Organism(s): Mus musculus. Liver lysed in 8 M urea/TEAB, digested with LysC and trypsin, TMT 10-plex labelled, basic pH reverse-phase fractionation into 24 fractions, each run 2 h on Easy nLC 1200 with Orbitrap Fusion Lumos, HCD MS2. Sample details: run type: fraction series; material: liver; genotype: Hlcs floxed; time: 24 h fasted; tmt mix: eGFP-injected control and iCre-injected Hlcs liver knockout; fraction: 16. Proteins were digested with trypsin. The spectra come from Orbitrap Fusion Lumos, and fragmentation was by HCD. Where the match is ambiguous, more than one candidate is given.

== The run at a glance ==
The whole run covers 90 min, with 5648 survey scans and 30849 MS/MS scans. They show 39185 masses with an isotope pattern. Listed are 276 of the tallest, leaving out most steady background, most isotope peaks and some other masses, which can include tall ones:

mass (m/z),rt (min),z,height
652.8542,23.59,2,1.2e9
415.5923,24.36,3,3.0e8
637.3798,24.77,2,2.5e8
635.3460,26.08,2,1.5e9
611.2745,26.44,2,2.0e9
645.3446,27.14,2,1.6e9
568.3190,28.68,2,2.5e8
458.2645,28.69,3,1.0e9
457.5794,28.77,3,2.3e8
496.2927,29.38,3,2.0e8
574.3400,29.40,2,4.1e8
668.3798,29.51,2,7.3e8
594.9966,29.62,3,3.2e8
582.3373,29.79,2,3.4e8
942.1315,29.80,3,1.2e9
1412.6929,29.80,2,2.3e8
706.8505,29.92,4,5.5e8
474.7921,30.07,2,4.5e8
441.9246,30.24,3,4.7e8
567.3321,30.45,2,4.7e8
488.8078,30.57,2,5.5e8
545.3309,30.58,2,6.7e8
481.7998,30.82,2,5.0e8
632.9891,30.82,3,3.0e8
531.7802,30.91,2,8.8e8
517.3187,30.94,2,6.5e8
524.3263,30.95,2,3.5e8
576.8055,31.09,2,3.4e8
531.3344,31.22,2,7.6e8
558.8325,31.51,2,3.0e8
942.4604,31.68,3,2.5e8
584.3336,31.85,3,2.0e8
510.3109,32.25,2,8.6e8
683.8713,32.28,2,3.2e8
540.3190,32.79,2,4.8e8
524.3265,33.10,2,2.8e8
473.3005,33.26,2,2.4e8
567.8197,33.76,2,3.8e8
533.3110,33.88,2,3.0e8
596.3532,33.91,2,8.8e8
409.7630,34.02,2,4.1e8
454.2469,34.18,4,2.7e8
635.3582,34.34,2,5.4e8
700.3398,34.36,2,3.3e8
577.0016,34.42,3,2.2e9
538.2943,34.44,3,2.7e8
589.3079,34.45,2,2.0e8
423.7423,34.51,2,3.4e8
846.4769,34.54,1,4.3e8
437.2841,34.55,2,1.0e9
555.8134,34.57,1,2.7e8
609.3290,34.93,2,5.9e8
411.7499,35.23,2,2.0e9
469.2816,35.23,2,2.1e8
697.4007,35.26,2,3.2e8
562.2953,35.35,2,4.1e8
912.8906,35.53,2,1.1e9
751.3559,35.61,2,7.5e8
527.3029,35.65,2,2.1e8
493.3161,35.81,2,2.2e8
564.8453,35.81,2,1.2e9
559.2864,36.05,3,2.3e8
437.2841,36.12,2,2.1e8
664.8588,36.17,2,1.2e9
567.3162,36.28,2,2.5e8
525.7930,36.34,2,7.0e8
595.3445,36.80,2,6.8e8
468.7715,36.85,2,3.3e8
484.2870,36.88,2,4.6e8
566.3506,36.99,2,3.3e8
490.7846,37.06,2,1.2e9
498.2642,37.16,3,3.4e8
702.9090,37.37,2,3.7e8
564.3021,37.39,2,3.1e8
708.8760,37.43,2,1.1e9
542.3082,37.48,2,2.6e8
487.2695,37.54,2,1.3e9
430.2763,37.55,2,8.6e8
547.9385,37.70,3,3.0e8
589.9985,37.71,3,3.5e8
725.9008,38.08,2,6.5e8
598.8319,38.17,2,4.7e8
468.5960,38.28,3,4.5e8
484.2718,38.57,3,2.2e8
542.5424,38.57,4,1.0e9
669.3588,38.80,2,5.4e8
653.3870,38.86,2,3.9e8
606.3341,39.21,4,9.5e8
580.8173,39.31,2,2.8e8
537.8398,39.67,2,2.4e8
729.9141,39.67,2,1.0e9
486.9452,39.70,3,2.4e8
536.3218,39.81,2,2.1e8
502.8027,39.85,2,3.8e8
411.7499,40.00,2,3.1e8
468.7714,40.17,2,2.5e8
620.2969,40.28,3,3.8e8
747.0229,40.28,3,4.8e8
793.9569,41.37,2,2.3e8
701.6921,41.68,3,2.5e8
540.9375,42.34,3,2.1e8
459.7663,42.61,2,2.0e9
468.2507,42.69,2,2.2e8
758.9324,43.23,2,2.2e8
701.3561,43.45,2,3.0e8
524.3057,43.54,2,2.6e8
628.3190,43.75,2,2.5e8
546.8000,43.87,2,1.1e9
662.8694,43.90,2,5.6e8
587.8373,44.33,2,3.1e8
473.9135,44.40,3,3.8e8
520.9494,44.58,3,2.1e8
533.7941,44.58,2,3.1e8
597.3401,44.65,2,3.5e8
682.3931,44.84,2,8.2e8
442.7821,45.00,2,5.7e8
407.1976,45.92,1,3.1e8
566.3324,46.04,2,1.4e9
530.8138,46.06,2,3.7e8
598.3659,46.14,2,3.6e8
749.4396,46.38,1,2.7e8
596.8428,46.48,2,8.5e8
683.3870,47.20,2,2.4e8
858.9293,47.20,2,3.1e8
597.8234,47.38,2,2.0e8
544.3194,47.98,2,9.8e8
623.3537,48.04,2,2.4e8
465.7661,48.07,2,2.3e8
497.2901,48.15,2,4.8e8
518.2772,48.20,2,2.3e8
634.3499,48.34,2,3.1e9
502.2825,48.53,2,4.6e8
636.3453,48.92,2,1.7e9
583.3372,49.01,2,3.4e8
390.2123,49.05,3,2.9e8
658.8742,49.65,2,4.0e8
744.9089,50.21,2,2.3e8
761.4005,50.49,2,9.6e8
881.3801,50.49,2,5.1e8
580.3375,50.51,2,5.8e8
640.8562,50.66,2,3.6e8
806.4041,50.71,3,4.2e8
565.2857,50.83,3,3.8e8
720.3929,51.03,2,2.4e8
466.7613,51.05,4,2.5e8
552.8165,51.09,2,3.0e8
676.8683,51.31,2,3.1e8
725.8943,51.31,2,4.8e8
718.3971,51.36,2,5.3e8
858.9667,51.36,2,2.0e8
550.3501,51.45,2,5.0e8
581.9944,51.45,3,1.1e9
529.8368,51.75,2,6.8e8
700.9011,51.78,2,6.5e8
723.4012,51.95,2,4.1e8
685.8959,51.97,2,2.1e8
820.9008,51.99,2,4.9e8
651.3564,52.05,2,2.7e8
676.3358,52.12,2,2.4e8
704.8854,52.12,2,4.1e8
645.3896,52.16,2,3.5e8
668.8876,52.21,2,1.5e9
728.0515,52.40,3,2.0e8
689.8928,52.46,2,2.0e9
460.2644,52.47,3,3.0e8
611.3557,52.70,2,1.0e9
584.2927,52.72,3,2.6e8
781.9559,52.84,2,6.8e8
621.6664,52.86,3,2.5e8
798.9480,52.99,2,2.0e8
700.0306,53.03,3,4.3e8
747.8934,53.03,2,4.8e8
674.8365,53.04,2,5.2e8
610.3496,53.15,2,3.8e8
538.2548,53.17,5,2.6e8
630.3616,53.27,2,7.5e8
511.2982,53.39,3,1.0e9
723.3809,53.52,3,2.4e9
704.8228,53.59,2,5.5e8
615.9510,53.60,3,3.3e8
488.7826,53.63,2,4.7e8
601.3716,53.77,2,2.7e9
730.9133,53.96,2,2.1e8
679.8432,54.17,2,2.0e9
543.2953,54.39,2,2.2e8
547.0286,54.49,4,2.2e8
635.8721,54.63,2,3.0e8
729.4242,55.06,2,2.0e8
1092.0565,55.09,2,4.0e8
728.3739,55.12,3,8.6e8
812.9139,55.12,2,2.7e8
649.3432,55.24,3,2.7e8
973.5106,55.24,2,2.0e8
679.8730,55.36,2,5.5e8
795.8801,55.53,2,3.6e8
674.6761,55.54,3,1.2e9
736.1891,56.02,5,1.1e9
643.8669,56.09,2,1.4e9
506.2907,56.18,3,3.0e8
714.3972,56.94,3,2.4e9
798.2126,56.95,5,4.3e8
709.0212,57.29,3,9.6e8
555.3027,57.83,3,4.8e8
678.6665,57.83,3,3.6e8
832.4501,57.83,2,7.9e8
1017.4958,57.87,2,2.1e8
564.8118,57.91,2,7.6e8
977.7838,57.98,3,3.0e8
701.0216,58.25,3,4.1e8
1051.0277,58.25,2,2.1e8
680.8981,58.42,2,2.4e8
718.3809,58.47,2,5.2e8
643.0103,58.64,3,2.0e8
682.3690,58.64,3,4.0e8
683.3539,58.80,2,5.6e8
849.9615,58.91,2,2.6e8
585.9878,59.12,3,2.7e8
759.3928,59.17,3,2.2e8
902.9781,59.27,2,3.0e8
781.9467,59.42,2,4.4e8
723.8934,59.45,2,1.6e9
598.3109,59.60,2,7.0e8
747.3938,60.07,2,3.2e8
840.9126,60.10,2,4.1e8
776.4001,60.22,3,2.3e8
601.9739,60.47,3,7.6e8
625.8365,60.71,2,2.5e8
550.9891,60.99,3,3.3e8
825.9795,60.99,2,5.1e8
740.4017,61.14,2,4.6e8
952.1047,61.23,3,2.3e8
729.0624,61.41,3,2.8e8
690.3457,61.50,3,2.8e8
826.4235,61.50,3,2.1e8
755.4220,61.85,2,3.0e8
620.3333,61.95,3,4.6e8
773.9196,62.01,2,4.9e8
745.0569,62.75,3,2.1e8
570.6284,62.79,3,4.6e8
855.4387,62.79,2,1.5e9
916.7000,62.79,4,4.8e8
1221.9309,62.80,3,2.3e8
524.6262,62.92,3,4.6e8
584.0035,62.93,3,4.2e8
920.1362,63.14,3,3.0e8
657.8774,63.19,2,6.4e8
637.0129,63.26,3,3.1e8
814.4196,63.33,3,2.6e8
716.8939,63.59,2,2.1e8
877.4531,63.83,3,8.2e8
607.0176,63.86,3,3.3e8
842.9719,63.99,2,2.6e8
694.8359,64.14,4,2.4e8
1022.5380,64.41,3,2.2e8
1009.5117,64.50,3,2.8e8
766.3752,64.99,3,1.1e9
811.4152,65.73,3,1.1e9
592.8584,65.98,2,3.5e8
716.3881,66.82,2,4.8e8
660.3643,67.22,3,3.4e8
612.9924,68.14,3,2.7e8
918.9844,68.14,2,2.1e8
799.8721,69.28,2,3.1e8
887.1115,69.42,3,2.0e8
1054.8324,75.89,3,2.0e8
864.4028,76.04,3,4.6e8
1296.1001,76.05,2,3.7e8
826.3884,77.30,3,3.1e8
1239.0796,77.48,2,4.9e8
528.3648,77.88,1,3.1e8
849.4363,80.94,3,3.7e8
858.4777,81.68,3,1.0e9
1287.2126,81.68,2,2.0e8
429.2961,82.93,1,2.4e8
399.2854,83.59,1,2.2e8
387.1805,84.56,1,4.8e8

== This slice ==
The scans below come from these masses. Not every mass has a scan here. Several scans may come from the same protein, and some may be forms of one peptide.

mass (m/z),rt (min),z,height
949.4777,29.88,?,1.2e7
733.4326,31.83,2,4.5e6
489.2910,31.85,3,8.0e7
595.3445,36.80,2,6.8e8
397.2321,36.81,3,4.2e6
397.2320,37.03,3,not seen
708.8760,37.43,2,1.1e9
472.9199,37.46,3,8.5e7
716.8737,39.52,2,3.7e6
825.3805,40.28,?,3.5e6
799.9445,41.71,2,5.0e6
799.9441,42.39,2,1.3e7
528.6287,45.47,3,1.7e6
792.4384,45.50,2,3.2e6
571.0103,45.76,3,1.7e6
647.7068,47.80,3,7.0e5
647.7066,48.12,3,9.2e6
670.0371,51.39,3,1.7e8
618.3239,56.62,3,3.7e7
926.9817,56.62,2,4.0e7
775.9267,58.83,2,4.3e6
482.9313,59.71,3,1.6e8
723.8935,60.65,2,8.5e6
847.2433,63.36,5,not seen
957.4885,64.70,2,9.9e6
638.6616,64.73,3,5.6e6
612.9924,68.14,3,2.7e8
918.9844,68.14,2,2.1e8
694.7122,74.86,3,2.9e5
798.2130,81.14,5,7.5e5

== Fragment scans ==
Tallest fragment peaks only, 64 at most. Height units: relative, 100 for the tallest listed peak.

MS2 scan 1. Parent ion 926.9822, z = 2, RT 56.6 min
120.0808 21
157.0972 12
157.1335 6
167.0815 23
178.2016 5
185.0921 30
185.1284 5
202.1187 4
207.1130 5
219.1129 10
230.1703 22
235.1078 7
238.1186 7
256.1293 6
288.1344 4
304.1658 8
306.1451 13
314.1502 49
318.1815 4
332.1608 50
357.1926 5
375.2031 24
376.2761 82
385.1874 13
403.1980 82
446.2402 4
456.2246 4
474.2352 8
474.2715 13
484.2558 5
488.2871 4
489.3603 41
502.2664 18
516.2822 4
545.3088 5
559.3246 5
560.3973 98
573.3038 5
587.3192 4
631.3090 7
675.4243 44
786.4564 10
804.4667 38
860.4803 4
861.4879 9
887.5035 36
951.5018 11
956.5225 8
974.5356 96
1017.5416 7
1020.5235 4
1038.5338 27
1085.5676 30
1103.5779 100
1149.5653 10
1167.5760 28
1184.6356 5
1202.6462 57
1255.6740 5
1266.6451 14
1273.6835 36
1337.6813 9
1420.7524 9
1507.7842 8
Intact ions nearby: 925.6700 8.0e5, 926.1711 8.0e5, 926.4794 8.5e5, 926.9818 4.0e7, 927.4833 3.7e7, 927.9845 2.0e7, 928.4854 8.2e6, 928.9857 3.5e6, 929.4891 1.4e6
Peak identities: Imm-F (120.0808), a2 (157.1335), b2 (185.1284), whole tag (230.1703), internal-APS-H2O (238.1186), internal-APS (256.1293), internal-SFA-H2O (288.1344), internal-SFA (306.1451), internal-PSF-H2O (314.1502), internal-FAV (318.1815), internal-PSF (332.1608), y1 (376.2761), internal-APSF (403.1980), a5 (488.2871), y2 (489.3603), internal-PSFAV (502.2664), b5 (516.2822), a6 (559.3246), y3 (560.3973), b6 (587.3192), internal-PSFAVE (631.3090), y4 (675.4243), y5-H2O (786.4564), y5 (804.4667), y6-CH4SO (887.5035), y6 (951.5018), y7-CH4SO (974.5356), y7-H2O (1020.5235), y7 (1038.5338), y8-CH4SO (1103.5779), y8-H2O (1149.5653), y8 (1167.5760), y9-CH4SO (1202.6462), y9 (1266.6451), y10-CH4SO (1273.6835), y10 (1337.6813), y11-CH4SO (1420.7524), y12-CH4SO (1507.7842)
Best match: IAPSFAVESM(ox)EDALK(tmt) 99%
Source protein: Carbamoyl-phosphate synthase [ammonia], mitochondrial (Cps1, Q8C196)

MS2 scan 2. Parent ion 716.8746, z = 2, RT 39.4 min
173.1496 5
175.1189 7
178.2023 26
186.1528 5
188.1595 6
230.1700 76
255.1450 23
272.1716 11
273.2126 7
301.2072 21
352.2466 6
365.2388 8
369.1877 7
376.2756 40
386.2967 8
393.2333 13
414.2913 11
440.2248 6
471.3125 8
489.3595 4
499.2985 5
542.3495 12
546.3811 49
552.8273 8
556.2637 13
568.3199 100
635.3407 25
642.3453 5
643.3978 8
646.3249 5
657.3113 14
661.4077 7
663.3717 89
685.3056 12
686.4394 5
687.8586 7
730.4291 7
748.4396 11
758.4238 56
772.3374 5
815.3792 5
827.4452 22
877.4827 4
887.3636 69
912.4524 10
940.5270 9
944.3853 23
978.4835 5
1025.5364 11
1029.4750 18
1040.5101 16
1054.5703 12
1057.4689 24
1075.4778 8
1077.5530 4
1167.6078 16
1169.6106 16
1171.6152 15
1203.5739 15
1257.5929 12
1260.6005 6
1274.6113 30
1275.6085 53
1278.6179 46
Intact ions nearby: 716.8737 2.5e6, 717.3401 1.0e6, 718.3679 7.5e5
Peak identities: whole tag (230.1700), a1 (365.2388), y1 (376.2756), b1 (393.2333), y2 (489.3595), y3 (546.3811), b2 (556.2637), y4-H2O (643.3978), a3 (657.3113), y4 (661.4077), b3 (685.3056), y5-H2O (730.4291), y5 (748.4396), b4 (772.3374), y6 (877.4827), b5 (887.3636), b6 (944.3853), a7 (1029.4750), y7 (1040.5101), b7 (1057.4689)
Best match: (tmt)-YM(diox)ESDGIK(tmt) 90%
Source protein: Carbamoyl-phosphate synthase [ammonia], mitochondrial (Cps1, Q8C196)

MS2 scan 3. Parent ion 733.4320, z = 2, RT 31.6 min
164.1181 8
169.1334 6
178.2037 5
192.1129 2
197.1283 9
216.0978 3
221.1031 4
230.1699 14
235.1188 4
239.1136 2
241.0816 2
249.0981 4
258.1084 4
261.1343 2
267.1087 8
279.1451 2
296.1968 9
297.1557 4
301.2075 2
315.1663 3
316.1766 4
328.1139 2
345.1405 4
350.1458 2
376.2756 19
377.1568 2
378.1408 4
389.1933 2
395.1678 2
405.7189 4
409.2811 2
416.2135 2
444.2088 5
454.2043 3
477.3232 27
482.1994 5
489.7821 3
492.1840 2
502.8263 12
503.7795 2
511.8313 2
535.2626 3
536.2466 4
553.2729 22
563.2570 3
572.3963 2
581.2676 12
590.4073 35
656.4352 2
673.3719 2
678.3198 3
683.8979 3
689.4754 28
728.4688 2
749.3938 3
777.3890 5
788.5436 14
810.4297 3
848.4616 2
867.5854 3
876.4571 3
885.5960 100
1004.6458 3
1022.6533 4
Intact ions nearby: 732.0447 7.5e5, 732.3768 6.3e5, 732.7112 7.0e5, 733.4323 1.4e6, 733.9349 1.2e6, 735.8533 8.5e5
Peak identities: internal-PV-CO (169.1334), internal-PV (197.1283), internal-SQ (216.0978), whole tag (230.1699), internal-HP (235.1188), internal-EH-CO (239.1136), internal-EH-H2O (249.0981), internal-QE (258.1084), internal-EH (267.1087), internal-PVV (296.1968), b3-H2O (297.1557), b3 (315.1663), internal-SQE (345.1405), y1 (376.2756), internal-QEH-H2O (377.1568), internal-QEH (395.1678), internal-PVVL (409.2811), a4 (416.2135), b4 (444.2088), y2 (477.3232), internal-SQEH (482.1994), y7-H2O 2+ (502.8263), y7 2+ (511.8313), a5 (553.2729), b5-H2O (563.2570), y3-H2O (572.3963), b5 (581.2676), y3 (590.4073), b6 (678.3198), y10 2+ (683.8979), y4 (689.4754), a7 (749.3938), b7 (777.3890), y5 (788.5436), a8 (848.4616), y6-H2O (867.5854), b8 (876.4571), y6 (885.5960), y7-H2O (1004.6458), y7 (1022.6533)
Best match: VSQEHPVVLTK(tmt) 99%
Source protein: Carbamoyl-phosphate synthase [ammonia], mitochondrial (Cps1, Q8C196)

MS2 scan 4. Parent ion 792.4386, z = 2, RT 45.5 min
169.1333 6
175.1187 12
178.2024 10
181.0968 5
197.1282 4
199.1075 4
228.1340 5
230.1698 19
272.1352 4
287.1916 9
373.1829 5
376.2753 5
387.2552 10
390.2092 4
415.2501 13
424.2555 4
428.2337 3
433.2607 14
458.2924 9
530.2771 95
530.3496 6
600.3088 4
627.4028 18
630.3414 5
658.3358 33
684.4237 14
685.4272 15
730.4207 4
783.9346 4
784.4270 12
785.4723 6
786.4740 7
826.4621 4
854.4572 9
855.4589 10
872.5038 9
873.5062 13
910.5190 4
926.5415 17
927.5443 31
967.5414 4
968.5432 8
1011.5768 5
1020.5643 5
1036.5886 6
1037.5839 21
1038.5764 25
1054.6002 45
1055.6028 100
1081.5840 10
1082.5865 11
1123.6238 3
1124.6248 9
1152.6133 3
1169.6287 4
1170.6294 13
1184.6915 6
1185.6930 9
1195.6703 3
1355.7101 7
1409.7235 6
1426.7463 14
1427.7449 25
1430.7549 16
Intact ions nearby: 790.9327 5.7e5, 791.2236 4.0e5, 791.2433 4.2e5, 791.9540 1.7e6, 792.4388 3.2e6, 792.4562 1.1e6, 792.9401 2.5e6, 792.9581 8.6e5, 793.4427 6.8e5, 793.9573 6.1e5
Peak identities: y1 (175.1187), whole tag (230.1698), y2-NH3 (272.1352), b1 (287.1916), y3-NH3 (373.1829), a2 (387.2552), y3 (390.2092), b2 (415.2501), internal-PVLN (424.2555), b3 (530.2771), y5-NH3 (600.3088), a4 (630.3414), b4 (658.3358), y6 (730.4207), a6 (826.4621), b6 (854.4572), b6 13C (855.4589), y8 (926.5415), b7 (967.5414), y9-H2O (1036.5886), y9 (1054.6002), b8 (1081.5840), b8 13C (1082.5865), y10 (1169.6287)
Best match: (tmt)-GQN(deam)QPVLNITNR 99%
Source protein: Carbamoyl-phosphate synthase [ammonia], mitochondrial (Cps1, Q8C196)

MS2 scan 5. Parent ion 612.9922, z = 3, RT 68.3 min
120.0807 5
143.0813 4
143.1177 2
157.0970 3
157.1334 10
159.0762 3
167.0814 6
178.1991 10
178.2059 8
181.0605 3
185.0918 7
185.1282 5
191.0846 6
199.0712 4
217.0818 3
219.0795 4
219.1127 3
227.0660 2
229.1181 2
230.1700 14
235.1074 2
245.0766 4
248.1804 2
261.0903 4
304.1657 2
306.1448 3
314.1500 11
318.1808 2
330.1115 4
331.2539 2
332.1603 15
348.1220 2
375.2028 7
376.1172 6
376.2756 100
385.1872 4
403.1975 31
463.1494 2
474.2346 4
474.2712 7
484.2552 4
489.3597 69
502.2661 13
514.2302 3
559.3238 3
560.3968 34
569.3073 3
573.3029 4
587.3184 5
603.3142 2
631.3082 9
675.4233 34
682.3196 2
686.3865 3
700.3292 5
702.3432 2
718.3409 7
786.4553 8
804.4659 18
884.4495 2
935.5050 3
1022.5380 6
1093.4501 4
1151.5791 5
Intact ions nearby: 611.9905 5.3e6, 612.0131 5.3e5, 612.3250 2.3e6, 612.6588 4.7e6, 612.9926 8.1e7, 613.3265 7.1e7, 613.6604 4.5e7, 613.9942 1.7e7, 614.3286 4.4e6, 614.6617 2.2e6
Against scan 1, this peptide measures about 16.00 Da lighter. The peaks in common include scan 1's b2, b6, y1, y2, y3, y4 and y5. Shifted by that mass: that scan's y6 to 935.5050, y7 to 1022.5380, y8 to 1151.5791.
Peak identities: Imm-F (120.0807), internal-PS-CO (157.0970), a2 (157.1334), internal-PS-H2O (167.0814), internal-PS (185.0918), b2 (185.1282), internal-SM-CO (191.0846), internal-ES-H2O (199.0712), internal-ES (217.0818), internal-SM (219.0795), internal-FA (219.1127), internal-ED-H2O (227.0660), internal-VE (229.1181), whole tag (230.1700), internal-SF (235.1074), internal-ED (245.0766), internal-ME (261.0903), internal-SFA (306.1448), internal-PSF-H2O (314.1500), internal-FAV (318.1808), internal-ESM-H2O (330.1115), internal-PSF (332.1603), internal-ESM (348.1220), internal-MED (376.1172), y1 (376.2756), internal-APSF (403.1975), internal-SMED (463.1494), y2 (489.3597), internal-PSFAV (502.2661), a6 (559.3238), y3 (560.3968), b6-H2O (569.3073), b6 (587.3184), internal-PSFAVE (631.3082), y4 (675.4233), b7 (686.3865), y5-H2O (786.4553), y5 (804.4659), b9-H2O (884.4495), y6 (935.5050), y7 (1022.5380), y8 (1151.5791)
Best match: IAPSFAVESMEDALK(tmt) 99%
Source protein: Carbamoyl-phosphate synthase [ammonia], mitochondrial (Cps1, Q8C196)

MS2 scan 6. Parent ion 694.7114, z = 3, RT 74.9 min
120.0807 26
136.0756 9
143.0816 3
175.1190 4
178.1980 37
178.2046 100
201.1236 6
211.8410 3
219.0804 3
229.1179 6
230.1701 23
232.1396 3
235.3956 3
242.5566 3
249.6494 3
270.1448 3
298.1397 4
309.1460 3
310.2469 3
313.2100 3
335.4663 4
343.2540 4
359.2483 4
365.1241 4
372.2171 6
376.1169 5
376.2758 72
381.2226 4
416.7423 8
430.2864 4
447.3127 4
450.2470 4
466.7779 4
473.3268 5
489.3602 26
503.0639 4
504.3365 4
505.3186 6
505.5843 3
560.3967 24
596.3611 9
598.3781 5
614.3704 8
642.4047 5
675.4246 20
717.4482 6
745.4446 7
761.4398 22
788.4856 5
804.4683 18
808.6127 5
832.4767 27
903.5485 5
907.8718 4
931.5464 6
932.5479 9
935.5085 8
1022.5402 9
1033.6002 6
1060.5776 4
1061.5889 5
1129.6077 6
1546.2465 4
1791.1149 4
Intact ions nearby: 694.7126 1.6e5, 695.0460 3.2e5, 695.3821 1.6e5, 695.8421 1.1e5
Peak identities: Imm-F (120.0807), internal-VE-CO (201.1236), internal-SM (219.0804), internal-VE (229.1179), whole tag (230.1701), b1 (343.2540), y1-NH3 (359.2483), internal-MED (376.1169), y1 (376.2758), y2 (489.3602), y3 (560.3967), b4-H2O (596.3611), b4 (614.3704), y4 (675.4246), b5 (761.4398), y5 (804.4683), b6 (832.4767), a7 (903.5485), b7 (931.5464), y6 (935.5085), y7 (1022.5402), b9-H2O (1129.6077)
Best match: (tmt)-IAP(ox)SFAVESMEDALK(tmt) 45%
Source protein: Carbamoyl-phosphate synthase [ammonia], mitochondrial (Cps1, Q8C196), if the peptide is right

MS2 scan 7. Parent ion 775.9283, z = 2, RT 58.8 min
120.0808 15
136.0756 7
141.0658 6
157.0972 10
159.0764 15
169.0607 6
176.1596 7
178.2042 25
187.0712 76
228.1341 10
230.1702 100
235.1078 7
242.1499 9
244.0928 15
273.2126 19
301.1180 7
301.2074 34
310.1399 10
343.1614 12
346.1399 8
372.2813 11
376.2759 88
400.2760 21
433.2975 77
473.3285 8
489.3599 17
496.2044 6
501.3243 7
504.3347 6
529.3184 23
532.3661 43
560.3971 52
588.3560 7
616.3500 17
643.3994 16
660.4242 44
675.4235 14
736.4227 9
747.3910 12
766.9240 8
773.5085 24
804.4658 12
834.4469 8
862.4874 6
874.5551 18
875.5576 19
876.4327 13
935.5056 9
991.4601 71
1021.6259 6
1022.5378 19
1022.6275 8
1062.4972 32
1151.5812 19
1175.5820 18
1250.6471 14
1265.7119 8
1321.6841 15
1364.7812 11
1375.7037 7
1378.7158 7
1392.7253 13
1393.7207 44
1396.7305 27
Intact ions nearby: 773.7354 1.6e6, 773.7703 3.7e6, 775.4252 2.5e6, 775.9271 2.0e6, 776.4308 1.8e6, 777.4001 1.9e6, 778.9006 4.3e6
Relative to scan 5, this peptide measures about 286.11 Da lighter. Shared peaks include scan 5's y1, y2, y3, y4, y5, y6, y7 and y8. Moved by the same mass: scan 5's b6 to 301.2074 (b1 here), b7 to 400.2760 (b2 here).
Peak identities: internal-DA-CO (159.0764), internal-DA (187.0712), whole tag (230.1702), a1 (273.2126), b1 (301.2074), a2 (372.2813), y1 (376.2759), b2 (400.2760), y2 (489.3599), a3 (501.3243), b3 (529.3184), y3 (560.3971), a4 (588.3560), b4 (616.3500), y4 (675.4235), b5 (747.3910), prec-H2O 2+ (766.9240), y5 (804.4658), b6 (876.4327), y6 (935.5056), b7 (991.4601), y7 (1022.5378), b8 (1062.4972), y8 (1151.5812), b9 (1175.5820), y9 (1250.6471)
Best match: (tmt)-AVESMEDALK(tmt) 99%
Source protein: Carbamoyl-phosphate synthase [ammonia], mitochondrial (Cps1, Q8C196)

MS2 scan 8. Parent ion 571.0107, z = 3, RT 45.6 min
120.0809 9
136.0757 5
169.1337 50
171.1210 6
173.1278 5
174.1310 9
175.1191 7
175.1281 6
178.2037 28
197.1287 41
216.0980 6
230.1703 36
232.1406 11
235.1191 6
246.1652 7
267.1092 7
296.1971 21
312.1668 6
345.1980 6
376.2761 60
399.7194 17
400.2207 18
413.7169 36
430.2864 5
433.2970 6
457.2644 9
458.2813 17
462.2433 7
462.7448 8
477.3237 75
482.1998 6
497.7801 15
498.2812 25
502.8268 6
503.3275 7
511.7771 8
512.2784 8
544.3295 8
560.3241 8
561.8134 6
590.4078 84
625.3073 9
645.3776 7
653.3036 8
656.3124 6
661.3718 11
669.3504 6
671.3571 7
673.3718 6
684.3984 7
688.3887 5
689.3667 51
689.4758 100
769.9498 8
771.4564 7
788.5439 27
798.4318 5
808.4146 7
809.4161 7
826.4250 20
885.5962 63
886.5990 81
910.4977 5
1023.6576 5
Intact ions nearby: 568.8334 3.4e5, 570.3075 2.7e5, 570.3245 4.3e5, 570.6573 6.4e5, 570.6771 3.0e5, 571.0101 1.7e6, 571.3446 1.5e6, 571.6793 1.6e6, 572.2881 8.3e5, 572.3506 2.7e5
Peak identities: internal-PV-CO (169.1337), internal-PV (197.1287), internal-SQ (216.0980), whole tag (230.1703), internal-PVV (296.1971), y1 (376.2761), b5 2+ (413.7169), b6 2+ (462.2433), b6 2+ 13C (462.7448), y2 (477.3237), b7 2+ (511.7771), b7 2+ 13C (512.2784), b3 (544.3295), y3 (590.4078), a4 (645.3776), b4 (673.3718), y4 (689.4758), y5 (788.5439), a5 (798.4318), b5-H2O (808.4146), b5-H2O 13C (809.4161), b5 (826.4250), y6 (885.5962)
Best match: (tmt)-VSQEH(ox)PVVLTK(tmt) 25%
Source protein: Carbamoyl-phosphate synthase [ammonia], mitochondrial (Cps1, Q8C196), if the peptide is right

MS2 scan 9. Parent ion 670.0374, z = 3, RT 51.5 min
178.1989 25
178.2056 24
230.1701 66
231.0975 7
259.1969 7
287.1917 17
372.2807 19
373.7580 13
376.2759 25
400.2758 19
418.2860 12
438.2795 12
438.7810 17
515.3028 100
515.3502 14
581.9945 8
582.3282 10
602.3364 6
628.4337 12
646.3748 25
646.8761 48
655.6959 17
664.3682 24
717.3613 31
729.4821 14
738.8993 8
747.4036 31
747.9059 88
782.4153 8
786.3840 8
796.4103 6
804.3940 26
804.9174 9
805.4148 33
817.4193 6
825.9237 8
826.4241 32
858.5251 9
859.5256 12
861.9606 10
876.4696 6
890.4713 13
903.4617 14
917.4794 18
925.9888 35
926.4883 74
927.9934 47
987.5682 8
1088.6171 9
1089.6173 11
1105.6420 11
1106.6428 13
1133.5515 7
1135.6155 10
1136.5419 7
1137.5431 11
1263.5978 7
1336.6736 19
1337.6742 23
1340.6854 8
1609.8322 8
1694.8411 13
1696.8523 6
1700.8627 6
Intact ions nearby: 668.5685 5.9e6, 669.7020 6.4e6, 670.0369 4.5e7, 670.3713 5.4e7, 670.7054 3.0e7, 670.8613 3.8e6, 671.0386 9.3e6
Peak identities: whole tag (230.1701), a1 (259.1969), b1 (287.1917), a2 (372.2807), y4 2+ (373.7580), y1 (376.2759), b2 (400.2758), y5 2+ (438.2795), b3 (515.3028), y2-NH3 (515.3502), b4 (602.3364), y3-NH3 (628.4337), y9 2+ (646.3748), prec-NH3 3+ (664.3682), b5 (717.3613), y4-NH3 (729.4821), y11 2+ (747.4036), b6-H2O (786.3840), y12-NH3 2+ (796.4103), b6 (804.3940), y12 2+ (804.9174), y5-NH3 (858.5251), b7 (903.4617), y6-NH3 (987.5682), y7-NH3 (1088.6171), y7-NH3 13C (1089.6173), y7 (1105.6420), y7 13C (1106.6428), b9 (1133.5515)
Best match: (tmt)-GLN(deam)SDSVTEETLRK(tmt) 99%
Source protein: Carbamoyl-phosphate synthase [ammonia], mitochondrial (Cps1, Q8C196)

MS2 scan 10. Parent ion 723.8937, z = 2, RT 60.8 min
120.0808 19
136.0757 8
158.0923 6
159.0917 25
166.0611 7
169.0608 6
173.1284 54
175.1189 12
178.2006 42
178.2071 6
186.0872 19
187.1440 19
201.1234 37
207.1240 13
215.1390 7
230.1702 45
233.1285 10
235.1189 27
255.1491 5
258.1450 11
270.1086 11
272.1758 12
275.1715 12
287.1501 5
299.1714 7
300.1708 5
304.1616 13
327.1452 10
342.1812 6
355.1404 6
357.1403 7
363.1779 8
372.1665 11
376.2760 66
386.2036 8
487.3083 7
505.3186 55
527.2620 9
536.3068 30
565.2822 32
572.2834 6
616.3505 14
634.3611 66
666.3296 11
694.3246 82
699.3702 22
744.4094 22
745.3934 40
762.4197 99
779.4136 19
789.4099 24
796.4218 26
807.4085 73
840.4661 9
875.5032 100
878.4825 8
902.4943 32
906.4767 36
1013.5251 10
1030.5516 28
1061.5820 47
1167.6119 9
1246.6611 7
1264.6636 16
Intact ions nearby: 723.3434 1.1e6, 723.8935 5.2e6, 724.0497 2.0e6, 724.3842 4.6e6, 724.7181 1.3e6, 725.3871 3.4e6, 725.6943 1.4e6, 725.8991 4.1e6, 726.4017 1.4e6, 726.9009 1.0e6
Peak identities: internal-GQ-CO (158.0923), Imm-W (159.0917), a2 (173.1284), internal-GQ (186.0872), b2 (201.1234), whole tag (230.1702), b3 (258.1450), internal-WL-CO (272.1758), internal-LGQ (299.1714), internal-WL (300.1708), internal-GQW (372.1665), y1 (376.2760), b4 (386.2036), y2-H2O (487.3083), y2 (505.3186), b5 (572.2834), y3-H2O (616.3505), y3 (634.3611), y4-H2O (744.4094), y4-NH3 (745.3934), y4 (762.4197), y5 (875.5032), y6 (1061.5820), y8 (1246.6611)
Best match: SLGQWLQEEK(tmt) 99%
Source protein: Carbamoyl-phosphate synthase [ammonia], mitochondrial (Cps1, Q8C196)

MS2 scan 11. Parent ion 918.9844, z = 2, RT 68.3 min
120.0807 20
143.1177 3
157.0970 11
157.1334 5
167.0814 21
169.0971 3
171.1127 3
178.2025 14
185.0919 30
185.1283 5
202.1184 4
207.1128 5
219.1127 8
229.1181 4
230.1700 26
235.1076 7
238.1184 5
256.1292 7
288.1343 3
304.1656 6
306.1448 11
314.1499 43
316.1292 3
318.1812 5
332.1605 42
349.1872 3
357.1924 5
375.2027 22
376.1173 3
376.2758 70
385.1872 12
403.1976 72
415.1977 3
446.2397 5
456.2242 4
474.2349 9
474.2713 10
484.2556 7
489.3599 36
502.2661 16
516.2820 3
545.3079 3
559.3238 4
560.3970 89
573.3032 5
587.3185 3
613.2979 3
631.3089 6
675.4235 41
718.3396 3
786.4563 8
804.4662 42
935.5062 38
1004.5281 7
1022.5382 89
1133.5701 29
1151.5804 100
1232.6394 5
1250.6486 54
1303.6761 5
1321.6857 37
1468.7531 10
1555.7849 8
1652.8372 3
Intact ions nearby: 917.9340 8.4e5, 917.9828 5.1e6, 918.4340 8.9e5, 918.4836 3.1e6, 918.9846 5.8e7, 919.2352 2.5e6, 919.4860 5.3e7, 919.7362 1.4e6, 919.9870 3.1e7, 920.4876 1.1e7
The same neutral mass as scan 5, at another charge and at about the same time. The peaks in common include scan 5's y1, y2, y3, y4, y5, y6, y7 and y8.
Peak identities: Imm-F (120.0807), internal-AV-CO (143.1177), internal-PS-CO (157.0970), a2 (157.1334), internal-PS-H2O (167.0814), internal-AP (169.0971), internal-AV (171.1127), internal-PS (185.0919), b2 (185.1283), internal-SF-CO (207.1128), internal-FA (219.1127), internal-VE (229.1181), whole tag (230.1700), internal-SF (235.1076), internal-APS-H2O (238.1184), internal-APS (256.1292), internal-SFA-H2O (288.1343), internal-SFA (306.1448), internal-PSF-H2O (314.1499), internal-FAV (318.1812), internal-PSF (332.1605), internal-MED (376.1173), y1 (376.2758), internal-APSF (403.1976), y2 (489.3599), internal-PSFAV (502.2661), b5 (516.2820), a6 (559.3238), y3 (560.3970), b6 (587.3185), internal-PSFAVE (631.3089), y4 (675.4235), y5-H2O (786.4563), y5 (804.4662), y6 (935.5062), y7-H2O (1004.5281), y7 (1022.5382), y8-H2O (1133.5701), y8 (1151.5804), y9-H2O (1232.6394), y9 (1250.6486), y10-H2O (1303.6761), y10 (1321.6857), y11 (1468.7531), y12 (1555.7849), y13 (1652.8372)
Best match: IAPSFAVESMEDALK(tmt) 99%
Source protein: Carbamoyl-phosphate synthase [ammonia], mitochondrial (Cps1, Q8C196)

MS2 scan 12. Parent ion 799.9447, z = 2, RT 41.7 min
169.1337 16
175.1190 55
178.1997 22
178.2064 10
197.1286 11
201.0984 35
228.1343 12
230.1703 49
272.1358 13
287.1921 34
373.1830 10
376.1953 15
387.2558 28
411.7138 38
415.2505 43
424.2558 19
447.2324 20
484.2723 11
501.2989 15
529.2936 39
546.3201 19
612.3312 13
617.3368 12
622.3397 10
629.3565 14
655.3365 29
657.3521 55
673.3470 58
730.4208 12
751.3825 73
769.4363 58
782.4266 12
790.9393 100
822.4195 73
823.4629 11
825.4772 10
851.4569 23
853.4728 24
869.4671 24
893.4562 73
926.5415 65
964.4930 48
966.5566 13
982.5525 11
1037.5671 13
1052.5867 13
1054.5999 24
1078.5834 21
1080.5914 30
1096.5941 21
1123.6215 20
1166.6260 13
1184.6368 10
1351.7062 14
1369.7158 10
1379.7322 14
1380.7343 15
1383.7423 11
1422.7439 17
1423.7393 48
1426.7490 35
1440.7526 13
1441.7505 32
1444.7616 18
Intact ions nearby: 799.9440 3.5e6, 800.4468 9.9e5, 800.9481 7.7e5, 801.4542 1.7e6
Peak identities: nothing assigned
Best match: not identified

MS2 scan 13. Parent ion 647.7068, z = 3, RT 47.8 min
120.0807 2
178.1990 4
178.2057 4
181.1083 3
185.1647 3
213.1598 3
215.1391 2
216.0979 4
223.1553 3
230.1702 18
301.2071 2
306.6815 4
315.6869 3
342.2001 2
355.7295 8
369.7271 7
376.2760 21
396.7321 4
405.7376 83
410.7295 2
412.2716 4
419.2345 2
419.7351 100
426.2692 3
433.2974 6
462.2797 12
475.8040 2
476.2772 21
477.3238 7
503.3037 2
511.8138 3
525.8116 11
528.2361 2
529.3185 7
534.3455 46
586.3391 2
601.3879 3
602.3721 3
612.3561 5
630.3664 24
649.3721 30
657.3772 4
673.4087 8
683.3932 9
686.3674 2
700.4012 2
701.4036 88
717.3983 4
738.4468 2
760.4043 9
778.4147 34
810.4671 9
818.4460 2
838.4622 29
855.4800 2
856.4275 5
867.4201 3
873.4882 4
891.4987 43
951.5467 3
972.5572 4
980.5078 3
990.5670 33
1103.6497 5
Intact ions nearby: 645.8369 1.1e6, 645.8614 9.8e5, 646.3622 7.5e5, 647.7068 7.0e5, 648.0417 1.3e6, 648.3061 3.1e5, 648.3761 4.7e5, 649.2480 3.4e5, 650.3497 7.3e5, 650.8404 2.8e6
Peak identities: internal-IV-CO (185.1647), internal-IV (213.1598), whole tag (230.1702), b1 (301.2071), b3-H2O 2+ (306.6815), b3 2+ (315.6869), b4-H2O 2+ (342.2001), y1 (376.2760), b5-H2O 2+ (410.7295), b5 2+ (419.7351), b6 2+ (476.2772), y2 (477.3238), b7 2+ (525.8116), b2 (529.3185), y3 (534.3455), a3 (602.3721), b3-H2O (612.3561), b3 (630.3664), y4 (649.3721), a4 (673.4087), b4-H2O (683.3932), b4 (701.4036), y5-H2O (760.4043), y5 (778.4147), a5 (810.4671), b5 (838.4622), y6-H2O (873.4882), y6 (891.4987), b6 (951.5467), y7-H2O (972.5572), y7 (990.5670), y8 (1103.6497)
Best match: (tmt)-AK(succ)TAHIVLEDGTK(tmt) 90%
Source protein: Carbamoyl-phosphate synthase [ammonia], mitochondrial (Cps1, Q8C196)

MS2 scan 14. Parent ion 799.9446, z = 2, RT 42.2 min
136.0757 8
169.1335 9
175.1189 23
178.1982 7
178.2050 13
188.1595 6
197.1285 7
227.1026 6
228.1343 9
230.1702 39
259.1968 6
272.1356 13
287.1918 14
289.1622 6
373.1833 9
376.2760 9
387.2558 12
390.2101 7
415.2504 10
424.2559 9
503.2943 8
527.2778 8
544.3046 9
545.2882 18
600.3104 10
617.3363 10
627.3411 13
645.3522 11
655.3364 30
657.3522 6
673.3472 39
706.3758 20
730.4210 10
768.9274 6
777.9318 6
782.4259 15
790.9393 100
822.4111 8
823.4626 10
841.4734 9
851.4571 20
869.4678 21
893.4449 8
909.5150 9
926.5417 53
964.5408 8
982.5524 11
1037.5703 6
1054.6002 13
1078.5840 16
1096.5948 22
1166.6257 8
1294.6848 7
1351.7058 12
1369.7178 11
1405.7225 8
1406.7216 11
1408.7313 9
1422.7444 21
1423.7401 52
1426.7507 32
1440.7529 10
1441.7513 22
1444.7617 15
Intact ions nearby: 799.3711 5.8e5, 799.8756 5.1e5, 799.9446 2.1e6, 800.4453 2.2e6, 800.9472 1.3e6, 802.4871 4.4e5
Peak identities: nothing assigned
Best match: no peptide assigned

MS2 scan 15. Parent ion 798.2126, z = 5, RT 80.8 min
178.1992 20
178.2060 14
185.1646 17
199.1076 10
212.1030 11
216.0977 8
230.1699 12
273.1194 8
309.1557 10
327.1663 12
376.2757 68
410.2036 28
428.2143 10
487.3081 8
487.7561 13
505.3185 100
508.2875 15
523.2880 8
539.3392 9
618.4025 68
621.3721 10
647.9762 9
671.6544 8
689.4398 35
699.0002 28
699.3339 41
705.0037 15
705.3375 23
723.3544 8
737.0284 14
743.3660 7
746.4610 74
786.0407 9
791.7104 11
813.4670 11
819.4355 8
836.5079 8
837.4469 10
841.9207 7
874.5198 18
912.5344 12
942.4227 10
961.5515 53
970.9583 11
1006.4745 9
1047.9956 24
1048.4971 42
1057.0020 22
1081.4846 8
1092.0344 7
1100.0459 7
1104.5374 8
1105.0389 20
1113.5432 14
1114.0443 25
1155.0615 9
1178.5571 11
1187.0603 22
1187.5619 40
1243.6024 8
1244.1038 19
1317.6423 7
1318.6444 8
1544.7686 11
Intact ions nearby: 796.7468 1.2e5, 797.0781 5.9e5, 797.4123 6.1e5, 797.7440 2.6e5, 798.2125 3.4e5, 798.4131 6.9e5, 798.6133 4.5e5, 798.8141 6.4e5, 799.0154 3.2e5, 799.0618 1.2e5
Peak identities: a2 (185.1646), internal-PT (199.1076), internal-SQ (216.0977), whole tag (230.1699), internal-SQG (273.1194), internal-PTQ-H2O (309.1557), internal-PTQ (327.1663), y1 (376.2757), internal-PTQT (428.2143), y2-H2O (487.3081), b9 2+ (487.7561), y2 (505.3185), b5 (508.2875), y3 (618.4025), b6 (621.3721), y4 (689.4398), b21 3+ (705.0037), b21 3+ 13C (705.3375), b14 2+ (723.3544), y5 (746.4610), b23 3+ (791.7104), b8-H2O (819.4355), b8 (837.4469), y6 (874.5198), y7 (961.5515), b19 2+ (970.9583), b20 2+ (1006.4745), b21-H2O 2+ (1047.9956), b21-H2O 2+ 13C (1048.4971), b21 2+ (1057.0020), b22-H2O 2+ (1104.5374), b22-H2O 2+ 13C (1105.0389), b22 2+ (1113.5432), b22 2+ 13C (1114.0443), b23 2+ (1187.0603), b23 2+ 13C (1187.5619), b24 2+ (1243.6024), b24 2+ 13C (1244.1038), b12 (1317.6423), b12 13C (1318.6444), b15 (1544.7686)
Best match: VISHAISEHVEDAGVHSGDATLM(ox)LPTQTISQGAIEK(tmt) 99%
Source protein: Carbamoyl-phosphate synthase [ammonia], mitochondrial (Cps1, Q8C196)

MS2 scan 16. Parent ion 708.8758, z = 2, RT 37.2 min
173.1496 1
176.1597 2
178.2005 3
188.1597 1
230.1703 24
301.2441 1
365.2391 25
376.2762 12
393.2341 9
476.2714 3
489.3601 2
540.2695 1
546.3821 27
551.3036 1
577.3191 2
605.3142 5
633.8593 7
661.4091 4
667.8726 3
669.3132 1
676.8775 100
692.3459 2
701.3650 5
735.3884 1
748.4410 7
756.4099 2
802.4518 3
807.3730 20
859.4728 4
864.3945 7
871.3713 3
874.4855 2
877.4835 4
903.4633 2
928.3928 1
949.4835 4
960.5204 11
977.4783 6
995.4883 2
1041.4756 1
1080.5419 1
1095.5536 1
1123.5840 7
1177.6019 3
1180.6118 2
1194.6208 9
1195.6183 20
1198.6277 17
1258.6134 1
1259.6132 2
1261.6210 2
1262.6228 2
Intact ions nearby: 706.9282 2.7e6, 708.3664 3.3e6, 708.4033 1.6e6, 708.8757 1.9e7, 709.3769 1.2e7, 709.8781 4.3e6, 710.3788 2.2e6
Relative to scan 2, this peptide measures about 16.00 Da lighter. Recurring here: that scan's b1, y1, y2, y3, y4, y5 and y6. Shifted by that mass: that scan's b2 to 540.2695, b3 to 669.3132, b5 to 871.3713, b6 to 928.3928, b7 to 1041.4756.
Peak identities: whole tag (230.1703), a1 (365.2391), y1 (376.2762), b1 (393.2341), b2-CH4SO (476.2714), y2 (489.3601), b2 (540.2695), y3 (546.3821), b3-CH4SO (605.3142), y4 (661.4091), b3 (669.3132), prec-CH4SO 2+ (676.8775), b4-CH4SO (692.3459), y5 (748.4410), b5-CH4SO (807.3730), y6-H2O (859.4728), b6-CH4SO (864.3945), b5 (871.3713), y6 (877.4835), b6 (928.3928), y7-CH4SO (960.5204), b7-CH4SO (977.4783), b7 (1041.4756)
Best match: (tmt)-YM(ox)ESDGIK(tmt) 99%
Source protein: Carbamoyl-phosphate synthase [ammonia], mitochondrial (Cps1, Q8C196)

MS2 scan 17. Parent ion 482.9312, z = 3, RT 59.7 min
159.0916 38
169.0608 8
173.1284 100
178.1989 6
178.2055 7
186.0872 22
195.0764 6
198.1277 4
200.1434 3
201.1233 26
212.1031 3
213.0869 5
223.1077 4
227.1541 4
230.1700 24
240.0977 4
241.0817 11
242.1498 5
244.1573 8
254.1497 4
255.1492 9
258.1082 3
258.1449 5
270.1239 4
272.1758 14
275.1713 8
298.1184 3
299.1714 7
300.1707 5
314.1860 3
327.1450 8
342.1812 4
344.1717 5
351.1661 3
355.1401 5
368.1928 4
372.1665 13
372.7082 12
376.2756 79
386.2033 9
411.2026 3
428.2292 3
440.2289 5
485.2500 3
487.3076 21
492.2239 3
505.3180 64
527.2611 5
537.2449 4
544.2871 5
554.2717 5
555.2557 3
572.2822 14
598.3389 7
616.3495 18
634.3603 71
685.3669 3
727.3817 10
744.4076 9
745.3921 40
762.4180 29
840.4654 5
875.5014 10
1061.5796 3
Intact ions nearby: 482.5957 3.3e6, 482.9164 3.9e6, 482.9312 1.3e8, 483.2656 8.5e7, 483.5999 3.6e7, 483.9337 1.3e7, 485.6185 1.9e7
The same neutral mass as scan 10, at another charge. The peaks in common include that scan's b4, b5, y1, y2, y3, y4, y5 and y6.
Peak identities: Imm-W (159.0916), a2 (173.1284), internal-GQ (186.0872), b2 (201.1233), whole tag (230.1700), internal-QE-H2O (240.0977), internal-LQ (242.1498), y2-H2O 2+ (244.1573), internal-QE (258.1082), b3 (258.1449), internal-WL-CO (272.1758), internal-LGQ (299.1714), internal-WL (300.1707), b4-H2O (368.1928), internal-GQW (372.1665), y4-H2O 2+ (372.7082), y1 (376.2756), b4 (386.2033), internal-QWL (428.2292), internal-LGQW (485.2500), y2-H2O (487.3076), y2 (505.3180), a5 (544.2871), b5-H2O (554.2717), b5-NH3 (555.2557), b5 (572.2822), y3-H2O (616.3495), y3 (634.3603), b6 (685.3669), y4-H2O (744.4076), y4-NH3 (745.3921), y4 (762.4180), y5 (875.5014), y6 (1061.5796)
Best match: SLGQWLQEEK(tmt) 99%
Source protein: Carbamoyl-phosphate synthase [ammonia], mitochondrial (Cps1, Q8C196)

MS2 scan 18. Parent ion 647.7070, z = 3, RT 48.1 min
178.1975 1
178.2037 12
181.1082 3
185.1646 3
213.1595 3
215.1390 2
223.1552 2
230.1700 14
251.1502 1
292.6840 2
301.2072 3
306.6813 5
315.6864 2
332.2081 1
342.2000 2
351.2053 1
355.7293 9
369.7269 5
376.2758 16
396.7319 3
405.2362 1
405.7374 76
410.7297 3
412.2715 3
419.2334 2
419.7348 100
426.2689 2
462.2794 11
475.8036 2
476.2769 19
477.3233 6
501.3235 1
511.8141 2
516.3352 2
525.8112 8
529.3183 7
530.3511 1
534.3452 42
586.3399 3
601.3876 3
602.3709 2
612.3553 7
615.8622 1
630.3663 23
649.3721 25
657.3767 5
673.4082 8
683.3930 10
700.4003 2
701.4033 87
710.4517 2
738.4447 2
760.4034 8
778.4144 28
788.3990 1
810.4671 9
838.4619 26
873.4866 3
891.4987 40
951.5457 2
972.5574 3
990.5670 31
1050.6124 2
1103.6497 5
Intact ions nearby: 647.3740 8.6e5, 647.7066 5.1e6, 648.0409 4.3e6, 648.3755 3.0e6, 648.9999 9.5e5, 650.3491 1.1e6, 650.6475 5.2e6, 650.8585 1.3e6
Same precursor as scan 13 and at about the same time. The peaks in common include that scan's y1, y2, y3, y4, y5, y6, y7 and y8.
Peak identities: internal-IV-CO (185.1646), internal-IV (213.1595), internal-HI-CO (223.1552), whole tag (230.1700), internal-HI (251.1502), b1 (301.2072), b3-H2O 2+ (306.6813), b3 2+ (315.6864), b4-H2O 2+ (342.2000), b4 2+ (351.2053), y1 (376.2758), b5-H2O 2+ (410.7297), b5 2+ (419.7348), b6 2+ (476.2769), y2 (477.3233), a2 (501.3235), y3-H2O (516.3352), b7 2+ (525.8112), b2 (529.3183), y3 (534.3452), a3 (602.3709), b3-H2O (612.3553), b3 (630.3663), y4 (649.3721), a4 (673.4082), b4-H2O (683.3930), b4 (701.4033), y5-H2O (760.4034), y5 (778.4144), a5 (810.4671), b5 (838.4619), y6-H2O (873.4866), y6 (891.4987), b6 (951.5457), y7-H2O (972.5574), y7 (990.5670), b7 (1050.6124), y8 (1103.6497)
Best match: (tmt)-AK(succ)TAHIVLEDGTK(tmt) 90%
Source protein: Carbamoyl-phosphate synthase [ammonia], mitochondrial (Cps1, Q8C196)

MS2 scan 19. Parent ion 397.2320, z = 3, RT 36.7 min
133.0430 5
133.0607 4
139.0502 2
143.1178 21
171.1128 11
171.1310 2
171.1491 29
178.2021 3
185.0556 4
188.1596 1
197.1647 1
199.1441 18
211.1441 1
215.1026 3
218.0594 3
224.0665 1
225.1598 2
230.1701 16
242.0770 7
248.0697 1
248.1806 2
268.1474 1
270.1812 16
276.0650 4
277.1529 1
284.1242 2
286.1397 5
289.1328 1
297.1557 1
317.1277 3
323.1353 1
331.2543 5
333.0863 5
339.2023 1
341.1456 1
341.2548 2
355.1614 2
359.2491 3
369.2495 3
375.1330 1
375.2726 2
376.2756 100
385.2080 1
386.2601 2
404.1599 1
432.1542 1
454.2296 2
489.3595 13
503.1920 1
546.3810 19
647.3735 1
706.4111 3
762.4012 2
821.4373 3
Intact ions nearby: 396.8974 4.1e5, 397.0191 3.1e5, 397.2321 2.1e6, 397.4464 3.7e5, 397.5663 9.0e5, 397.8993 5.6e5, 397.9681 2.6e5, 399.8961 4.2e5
Peak identities: Imm-C(cam) (133.0430), internal-VA-CO (143.1178), internal-VA (171.1128), a2 (171.1491), b2 (199.1441), internal-VD (215.1026), internal-C(cam)G (218.0594), whole tag (230.1701), internal-DC(cam)-CO (248.0697), b3 (270.1812), internal-DC(cam) (276.0650), internal-AVD (286.1397), internal-DC(cam)G (333.0863), a4 (341.2548), y1-NH3 (359.2491), b4 (369.2495), internal-VDC(cam) (375.1330), y1 (376.2756), internal-VAVD (385.2080), internal-VDC(cam)G (432.1542), y2 (489.3595), y3 (546.3810), y4 (706.4111), y5 (821.4373)
Best match: VVAVDC(cam)GIK(tmt) 99%
Source protein: Carbamoyl-phosphate synthase [ammonia], mitochondrial (Cps1, Q8C196)

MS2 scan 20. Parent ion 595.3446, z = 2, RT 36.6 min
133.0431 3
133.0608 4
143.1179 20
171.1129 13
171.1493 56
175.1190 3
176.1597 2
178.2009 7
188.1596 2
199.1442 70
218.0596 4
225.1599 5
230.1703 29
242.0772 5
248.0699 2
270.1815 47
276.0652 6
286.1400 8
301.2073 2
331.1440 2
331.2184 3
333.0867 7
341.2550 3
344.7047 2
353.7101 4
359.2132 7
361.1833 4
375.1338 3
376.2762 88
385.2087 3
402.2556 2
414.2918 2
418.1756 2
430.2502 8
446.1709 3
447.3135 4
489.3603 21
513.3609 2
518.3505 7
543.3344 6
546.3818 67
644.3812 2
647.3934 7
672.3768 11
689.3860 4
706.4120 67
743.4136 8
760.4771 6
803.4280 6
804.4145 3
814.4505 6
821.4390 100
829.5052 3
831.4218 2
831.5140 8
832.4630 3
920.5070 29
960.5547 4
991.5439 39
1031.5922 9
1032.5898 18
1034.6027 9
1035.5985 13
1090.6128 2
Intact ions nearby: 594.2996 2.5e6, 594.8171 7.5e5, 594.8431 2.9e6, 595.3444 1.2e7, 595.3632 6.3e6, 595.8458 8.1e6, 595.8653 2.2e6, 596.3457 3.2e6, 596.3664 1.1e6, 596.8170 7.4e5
The same neutral mass as scan 19, at another charge and at about the same time. Recurring here: that scan's b2, b3, y1, y2, y3, y4 and y5.
Peak identities: Imm-C(cam) (133.0431), internal-VA-CO (143.1179), internal-VA (171.1129), a2 (171.1493), b2 (199.1442), internal-C(cam)G (218.0596), whole tag (230.1703), internal-DC(cam)-CO (248.0699), b3 (270.1815), internal-DC(cam) (276.0652), internal-AVD (286.1400), internal-C(cam)GI (331.1440), internal-DC(cam)G (333.0867), y4 2+ (353.7101), internal-VDC(cam) (375.1338), y1 (376.2762), internal-VAVD (385.2087), internal-AVDC(cam) (446.1709), y2 (489.3603), y3 (546.3818), y4-NH3 (689.3860), y4 (706.4120), y5-H2O (803.4280), y5-NH3 (804.4145), y5 (821.4390), y6 (920.5070), y7 (991.5439), y8 (1090.6128)
Best match: VVAVDC(cam)GIK(tmt) 99%
Source protein: Carbamoyl-phosphate synthase [ammonia], mitochondrial (Cps1, Q8C196)

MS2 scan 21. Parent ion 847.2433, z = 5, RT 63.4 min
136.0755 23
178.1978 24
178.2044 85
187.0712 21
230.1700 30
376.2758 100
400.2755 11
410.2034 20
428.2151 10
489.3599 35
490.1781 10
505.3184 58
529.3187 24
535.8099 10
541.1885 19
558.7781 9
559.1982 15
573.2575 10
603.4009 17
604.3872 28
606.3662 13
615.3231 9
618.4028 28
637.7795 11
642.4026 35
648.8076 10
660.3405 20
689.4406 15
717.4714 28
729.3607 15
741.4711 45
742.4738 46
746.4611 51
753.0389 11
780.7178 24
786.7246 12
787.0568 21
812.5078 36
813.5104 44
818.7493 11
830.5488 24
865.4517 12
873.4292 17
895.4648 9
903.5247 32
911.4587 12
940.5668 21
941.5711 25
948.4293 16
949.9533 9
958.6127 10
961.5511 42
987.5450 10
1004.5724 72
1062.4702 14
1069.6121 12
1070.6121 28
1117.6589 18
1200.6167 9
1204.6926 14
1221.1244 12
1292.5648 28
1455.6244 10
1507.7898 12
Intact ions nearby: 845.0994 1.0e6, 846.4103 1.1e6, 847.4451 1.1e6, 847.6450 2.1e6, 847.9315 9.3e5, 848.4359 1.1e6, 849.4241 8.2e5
Peak identities: whole tag (230.1700), y1 (376.2758), internal-PTQT (428.2151), y2 (505.3184), y3 (618.4028), y4 (689.4406), b19 3+ (729.3607), y5 (746.4611), b20 3+ (753.0389), b21 3+ (786.7246), b21 3+ 13C (787.0568), b23 3+ (873.4292), b15 2+ (895.4648), y7 (961.5511)
Best match: (tmt)-VISH(ox)AISEHVEDAGVHSGDATLM(ox)LPTQTISQGAIEK(tmt) 15%; (tmt)-VISHAISEH(ox)VEDAGVHSGDATLM(ox)LPTQTISQGAIEK(tmt) 15%
Source protein: Carbamoyl-phosphate synthase [ammonia], mitochondrial (Cps1, Q8C196), if the peptide is right

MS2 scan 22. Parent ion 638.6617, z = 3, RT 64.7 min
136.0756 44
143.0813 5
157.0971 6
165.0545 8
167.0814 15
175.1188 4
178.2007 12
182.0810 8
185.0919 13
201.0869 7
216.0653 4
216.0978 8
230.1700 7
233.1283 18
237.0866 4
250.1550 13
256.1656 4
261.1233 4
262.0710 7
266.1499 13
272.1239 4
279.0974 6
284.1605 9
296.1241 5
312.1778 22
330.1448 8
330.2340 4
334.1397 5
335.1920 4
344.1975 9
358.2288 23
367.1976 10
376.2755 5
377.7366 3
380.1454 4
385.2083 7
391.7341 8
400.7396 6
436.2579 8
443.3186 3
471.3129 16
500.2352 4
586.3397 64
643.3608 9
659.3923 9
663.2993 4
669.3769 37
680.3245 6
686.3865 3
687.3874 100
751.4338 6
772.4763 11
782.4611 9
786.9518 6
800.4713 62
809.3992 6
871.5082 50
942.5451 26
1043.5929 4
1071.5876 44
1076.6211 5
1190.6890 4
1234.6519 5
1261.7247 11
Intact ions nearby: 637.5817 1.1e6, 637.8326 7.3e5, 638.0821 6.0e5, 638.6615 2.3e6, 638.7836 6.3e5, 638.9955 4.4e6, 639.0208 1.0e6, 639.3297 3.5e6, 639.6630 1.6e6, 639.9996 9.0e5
Peak identities: Imm-Y (136.0756), internal-AA (143.0813), internal-PS-CO (157.0971), internal-PS-H2O (167.0814), y1 (182.0810), internal-PS (185.0919), internal-AE (201.0869), internal-TN (216.0978), whole tag (230.1700), internal-YP-CO (233.1283), internal-LAA (256.1656), internal-YP (261.1233), internal-PSV-H2O (266.1499), internal-AAE (272.1239), y2-NH3 (279.0974), internal-PSV (284.1605), y2 (296.1241), a1 (330.2340), b1 (358.2288), y3-NH3 (380.1454), internal-LAAE (385.2083), a2 (443.3186), b2 (471.3129), b3 (586.3397), a4 (659.3923), y6-NH3 (663.2993), b4-H2O (669.3769), y6 (680.3245), b4 (687.3874), a5 (772.4763), b5-H2O (782.4611), b5 (800.4713), b6 (871.5082), b7 (942.5451), a8 (1043.5929), b8 (1071.5876), b9 (1234.6519)
Best match: (tmt)-QIDTLAAEYPSVTNY 99%
Source protein: Carbamoyl-phosphate synthase [ammonia], mitochondrial (Cps1, Q8C196)

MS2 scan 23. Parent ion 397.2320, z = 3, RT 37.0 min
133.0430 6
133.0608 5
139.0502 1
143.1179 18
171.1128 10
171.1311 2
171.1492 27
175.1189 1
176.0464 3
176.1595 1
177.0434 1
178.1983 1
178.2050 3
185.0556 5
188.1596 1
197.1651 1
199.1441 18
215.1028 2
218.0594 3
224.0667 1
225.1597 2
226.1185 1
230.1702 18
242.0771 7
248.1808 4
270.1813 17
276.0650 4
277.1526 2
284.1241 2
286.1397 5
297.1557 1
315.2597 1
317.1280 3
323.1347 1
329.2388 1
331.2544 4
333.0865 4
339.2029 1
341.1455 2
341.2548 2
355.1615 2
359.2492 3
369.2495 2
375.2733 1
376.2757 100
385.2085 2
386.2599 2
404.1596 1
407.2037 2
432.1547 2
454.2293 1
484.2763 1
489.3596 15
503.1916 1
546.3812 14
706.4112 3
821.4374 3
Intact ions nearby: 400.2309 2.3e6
The same precursor as scan 19 and at about the same time. The peaks in common include that scan's b2, b3, b4, y1, y2, y3, y4 and y5.
Peak identities: Imm-C(cam) (133.0430), internal-VA-CO (143.1179), internal-VA (171.1128), a2 (171.1492), b2 (199.1441), internal-VD (215.1028), internal-C(cam)G (218.0594), whole tag (230.1702), b3 (270.1813), internal-DC(cam) (276.0650), internal-AVD (286.1397), internal-DC(cam)G (333.0865), a4 (341.2548), y1-NH3 (359.2492), b4 (369.2495), y1 (376.2757), internal-VAVD (385.2085), internal-VDC(cam)G (432.1547), b5 (484.2763), y2 (489.3596), y3 (546.3812), y4 (706.4112), y5 (821.4374)
Best match: VVAVDC(cam)GIK(tmt) 99%
Source protein: Carbamoyl-phosphate synthase [ammonia], mitochondrial (Cps1, Q8C196)

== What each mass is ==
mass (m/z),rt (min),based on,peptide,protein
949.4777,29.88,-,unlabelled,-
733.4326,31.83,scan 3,VSQEHPVVLTK(tmt),Cps1
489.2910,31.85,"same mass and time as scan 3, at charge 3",VSQEHPVVLTK(tmt),Cps1
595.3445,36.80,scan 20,VVAVDC(cam)GIK(tmt),Cps1
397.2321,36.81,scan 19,VVAVDC(cam)GIK(tmt),Cps1
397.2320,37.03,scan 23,VVAVDC(cam)GIK(tmt),Cps1
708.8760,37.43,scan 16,(tmt)-YM(ox)ESDGIK(tmt),Cps1
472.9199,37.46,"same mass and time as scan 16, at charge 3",(tmt)-YM(ox)ESDGIK(tmt),Cps1
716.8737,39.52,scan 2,(tmt)-YM(diox)ESDGIK(tmt),Cps1
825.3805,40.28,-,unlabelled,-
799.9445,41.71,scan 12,unlabelled,-
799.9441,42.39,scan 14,unlabelled,-
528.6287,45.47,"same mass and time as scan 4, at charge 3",(tmt)-GQN(deam)QPVLNITNR,Cps1
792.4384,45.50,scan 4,(tmt)-GQN(deam)QPVLNITNR,Cps1
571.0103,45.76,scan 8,(tmt)-VSQEH(ox)PVVLTK(tmt) (only a guess),"Cps1, if the peptide is right"
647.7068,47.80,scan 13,(tmt)-AK(succ)TAHIVLEDGTK(tmt),Cps1
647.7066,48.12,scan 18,(tmt)-AK(succ)TAHIVLEDGTK(tmt),Cps1
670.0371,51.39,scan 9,(tmt)-GLN(deam)SDSVTEETLRK(tmt),Cps1
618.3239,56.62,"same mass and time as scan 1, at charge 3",IAPSFAVESM(ox)EDALK(tmt),Cps1
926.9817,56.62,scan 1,IAPSFAVESM(ox)EDALK(tmt),Cps1
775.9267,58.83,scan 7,(tmt)-AVESMEDALK(tmt),Cps1
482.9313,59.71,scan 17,SLGQWLQEEK(tmt),Cps1
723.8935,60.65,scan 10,SLGQWLQEEK(tmt),Cps1
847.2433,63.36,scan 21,(tmt)-VISH(ox)AISEHVEDAGVHSGDATLM(ox)LPTQTISQGAIEK(tmt) (only a guess),"Cps1, if the peptide is right"
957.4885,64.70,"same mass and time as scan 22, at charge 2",(tmt)-QIDTLAAEYPSVTNY,Cps1
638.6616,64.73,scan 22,(tmt)-QIDTLAAEYPSVTNY,Cps1
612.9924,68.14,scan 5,IAPSFAVESMEDALK(tmt),Cps1
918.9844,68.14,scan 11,IAPSFAVESMEDALK(tmt),Cps1
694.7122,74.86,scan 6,(tmt)-IAP(ox)SFAVESMEDALK(tmt) (only a guess),"Cps1, if the peptide is right"
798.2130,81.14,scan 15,VISHAISEHVEDAGVHSGDATLM(ox)LPTQTISQGAIEK(tmt),Cps1

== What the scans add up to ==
- Scans 1, 2, 3, 4, 5, 7, 9, 10, 11, 13, 15, 16, 17, 18, 19, 20, 22 and 23: 11 peptides of Carbamoyl-phosphate synthase [ammonia], mitochondrial (Cps1, Q8C196). These scans cover residues 43-55, 120-127, 148-157, 220-228, 317-328, 561-575, 893-906, 943-957, 1158-1168 and 1187-1222 of its 1500 residues. Scans 6, 8 and 21 may belong here too.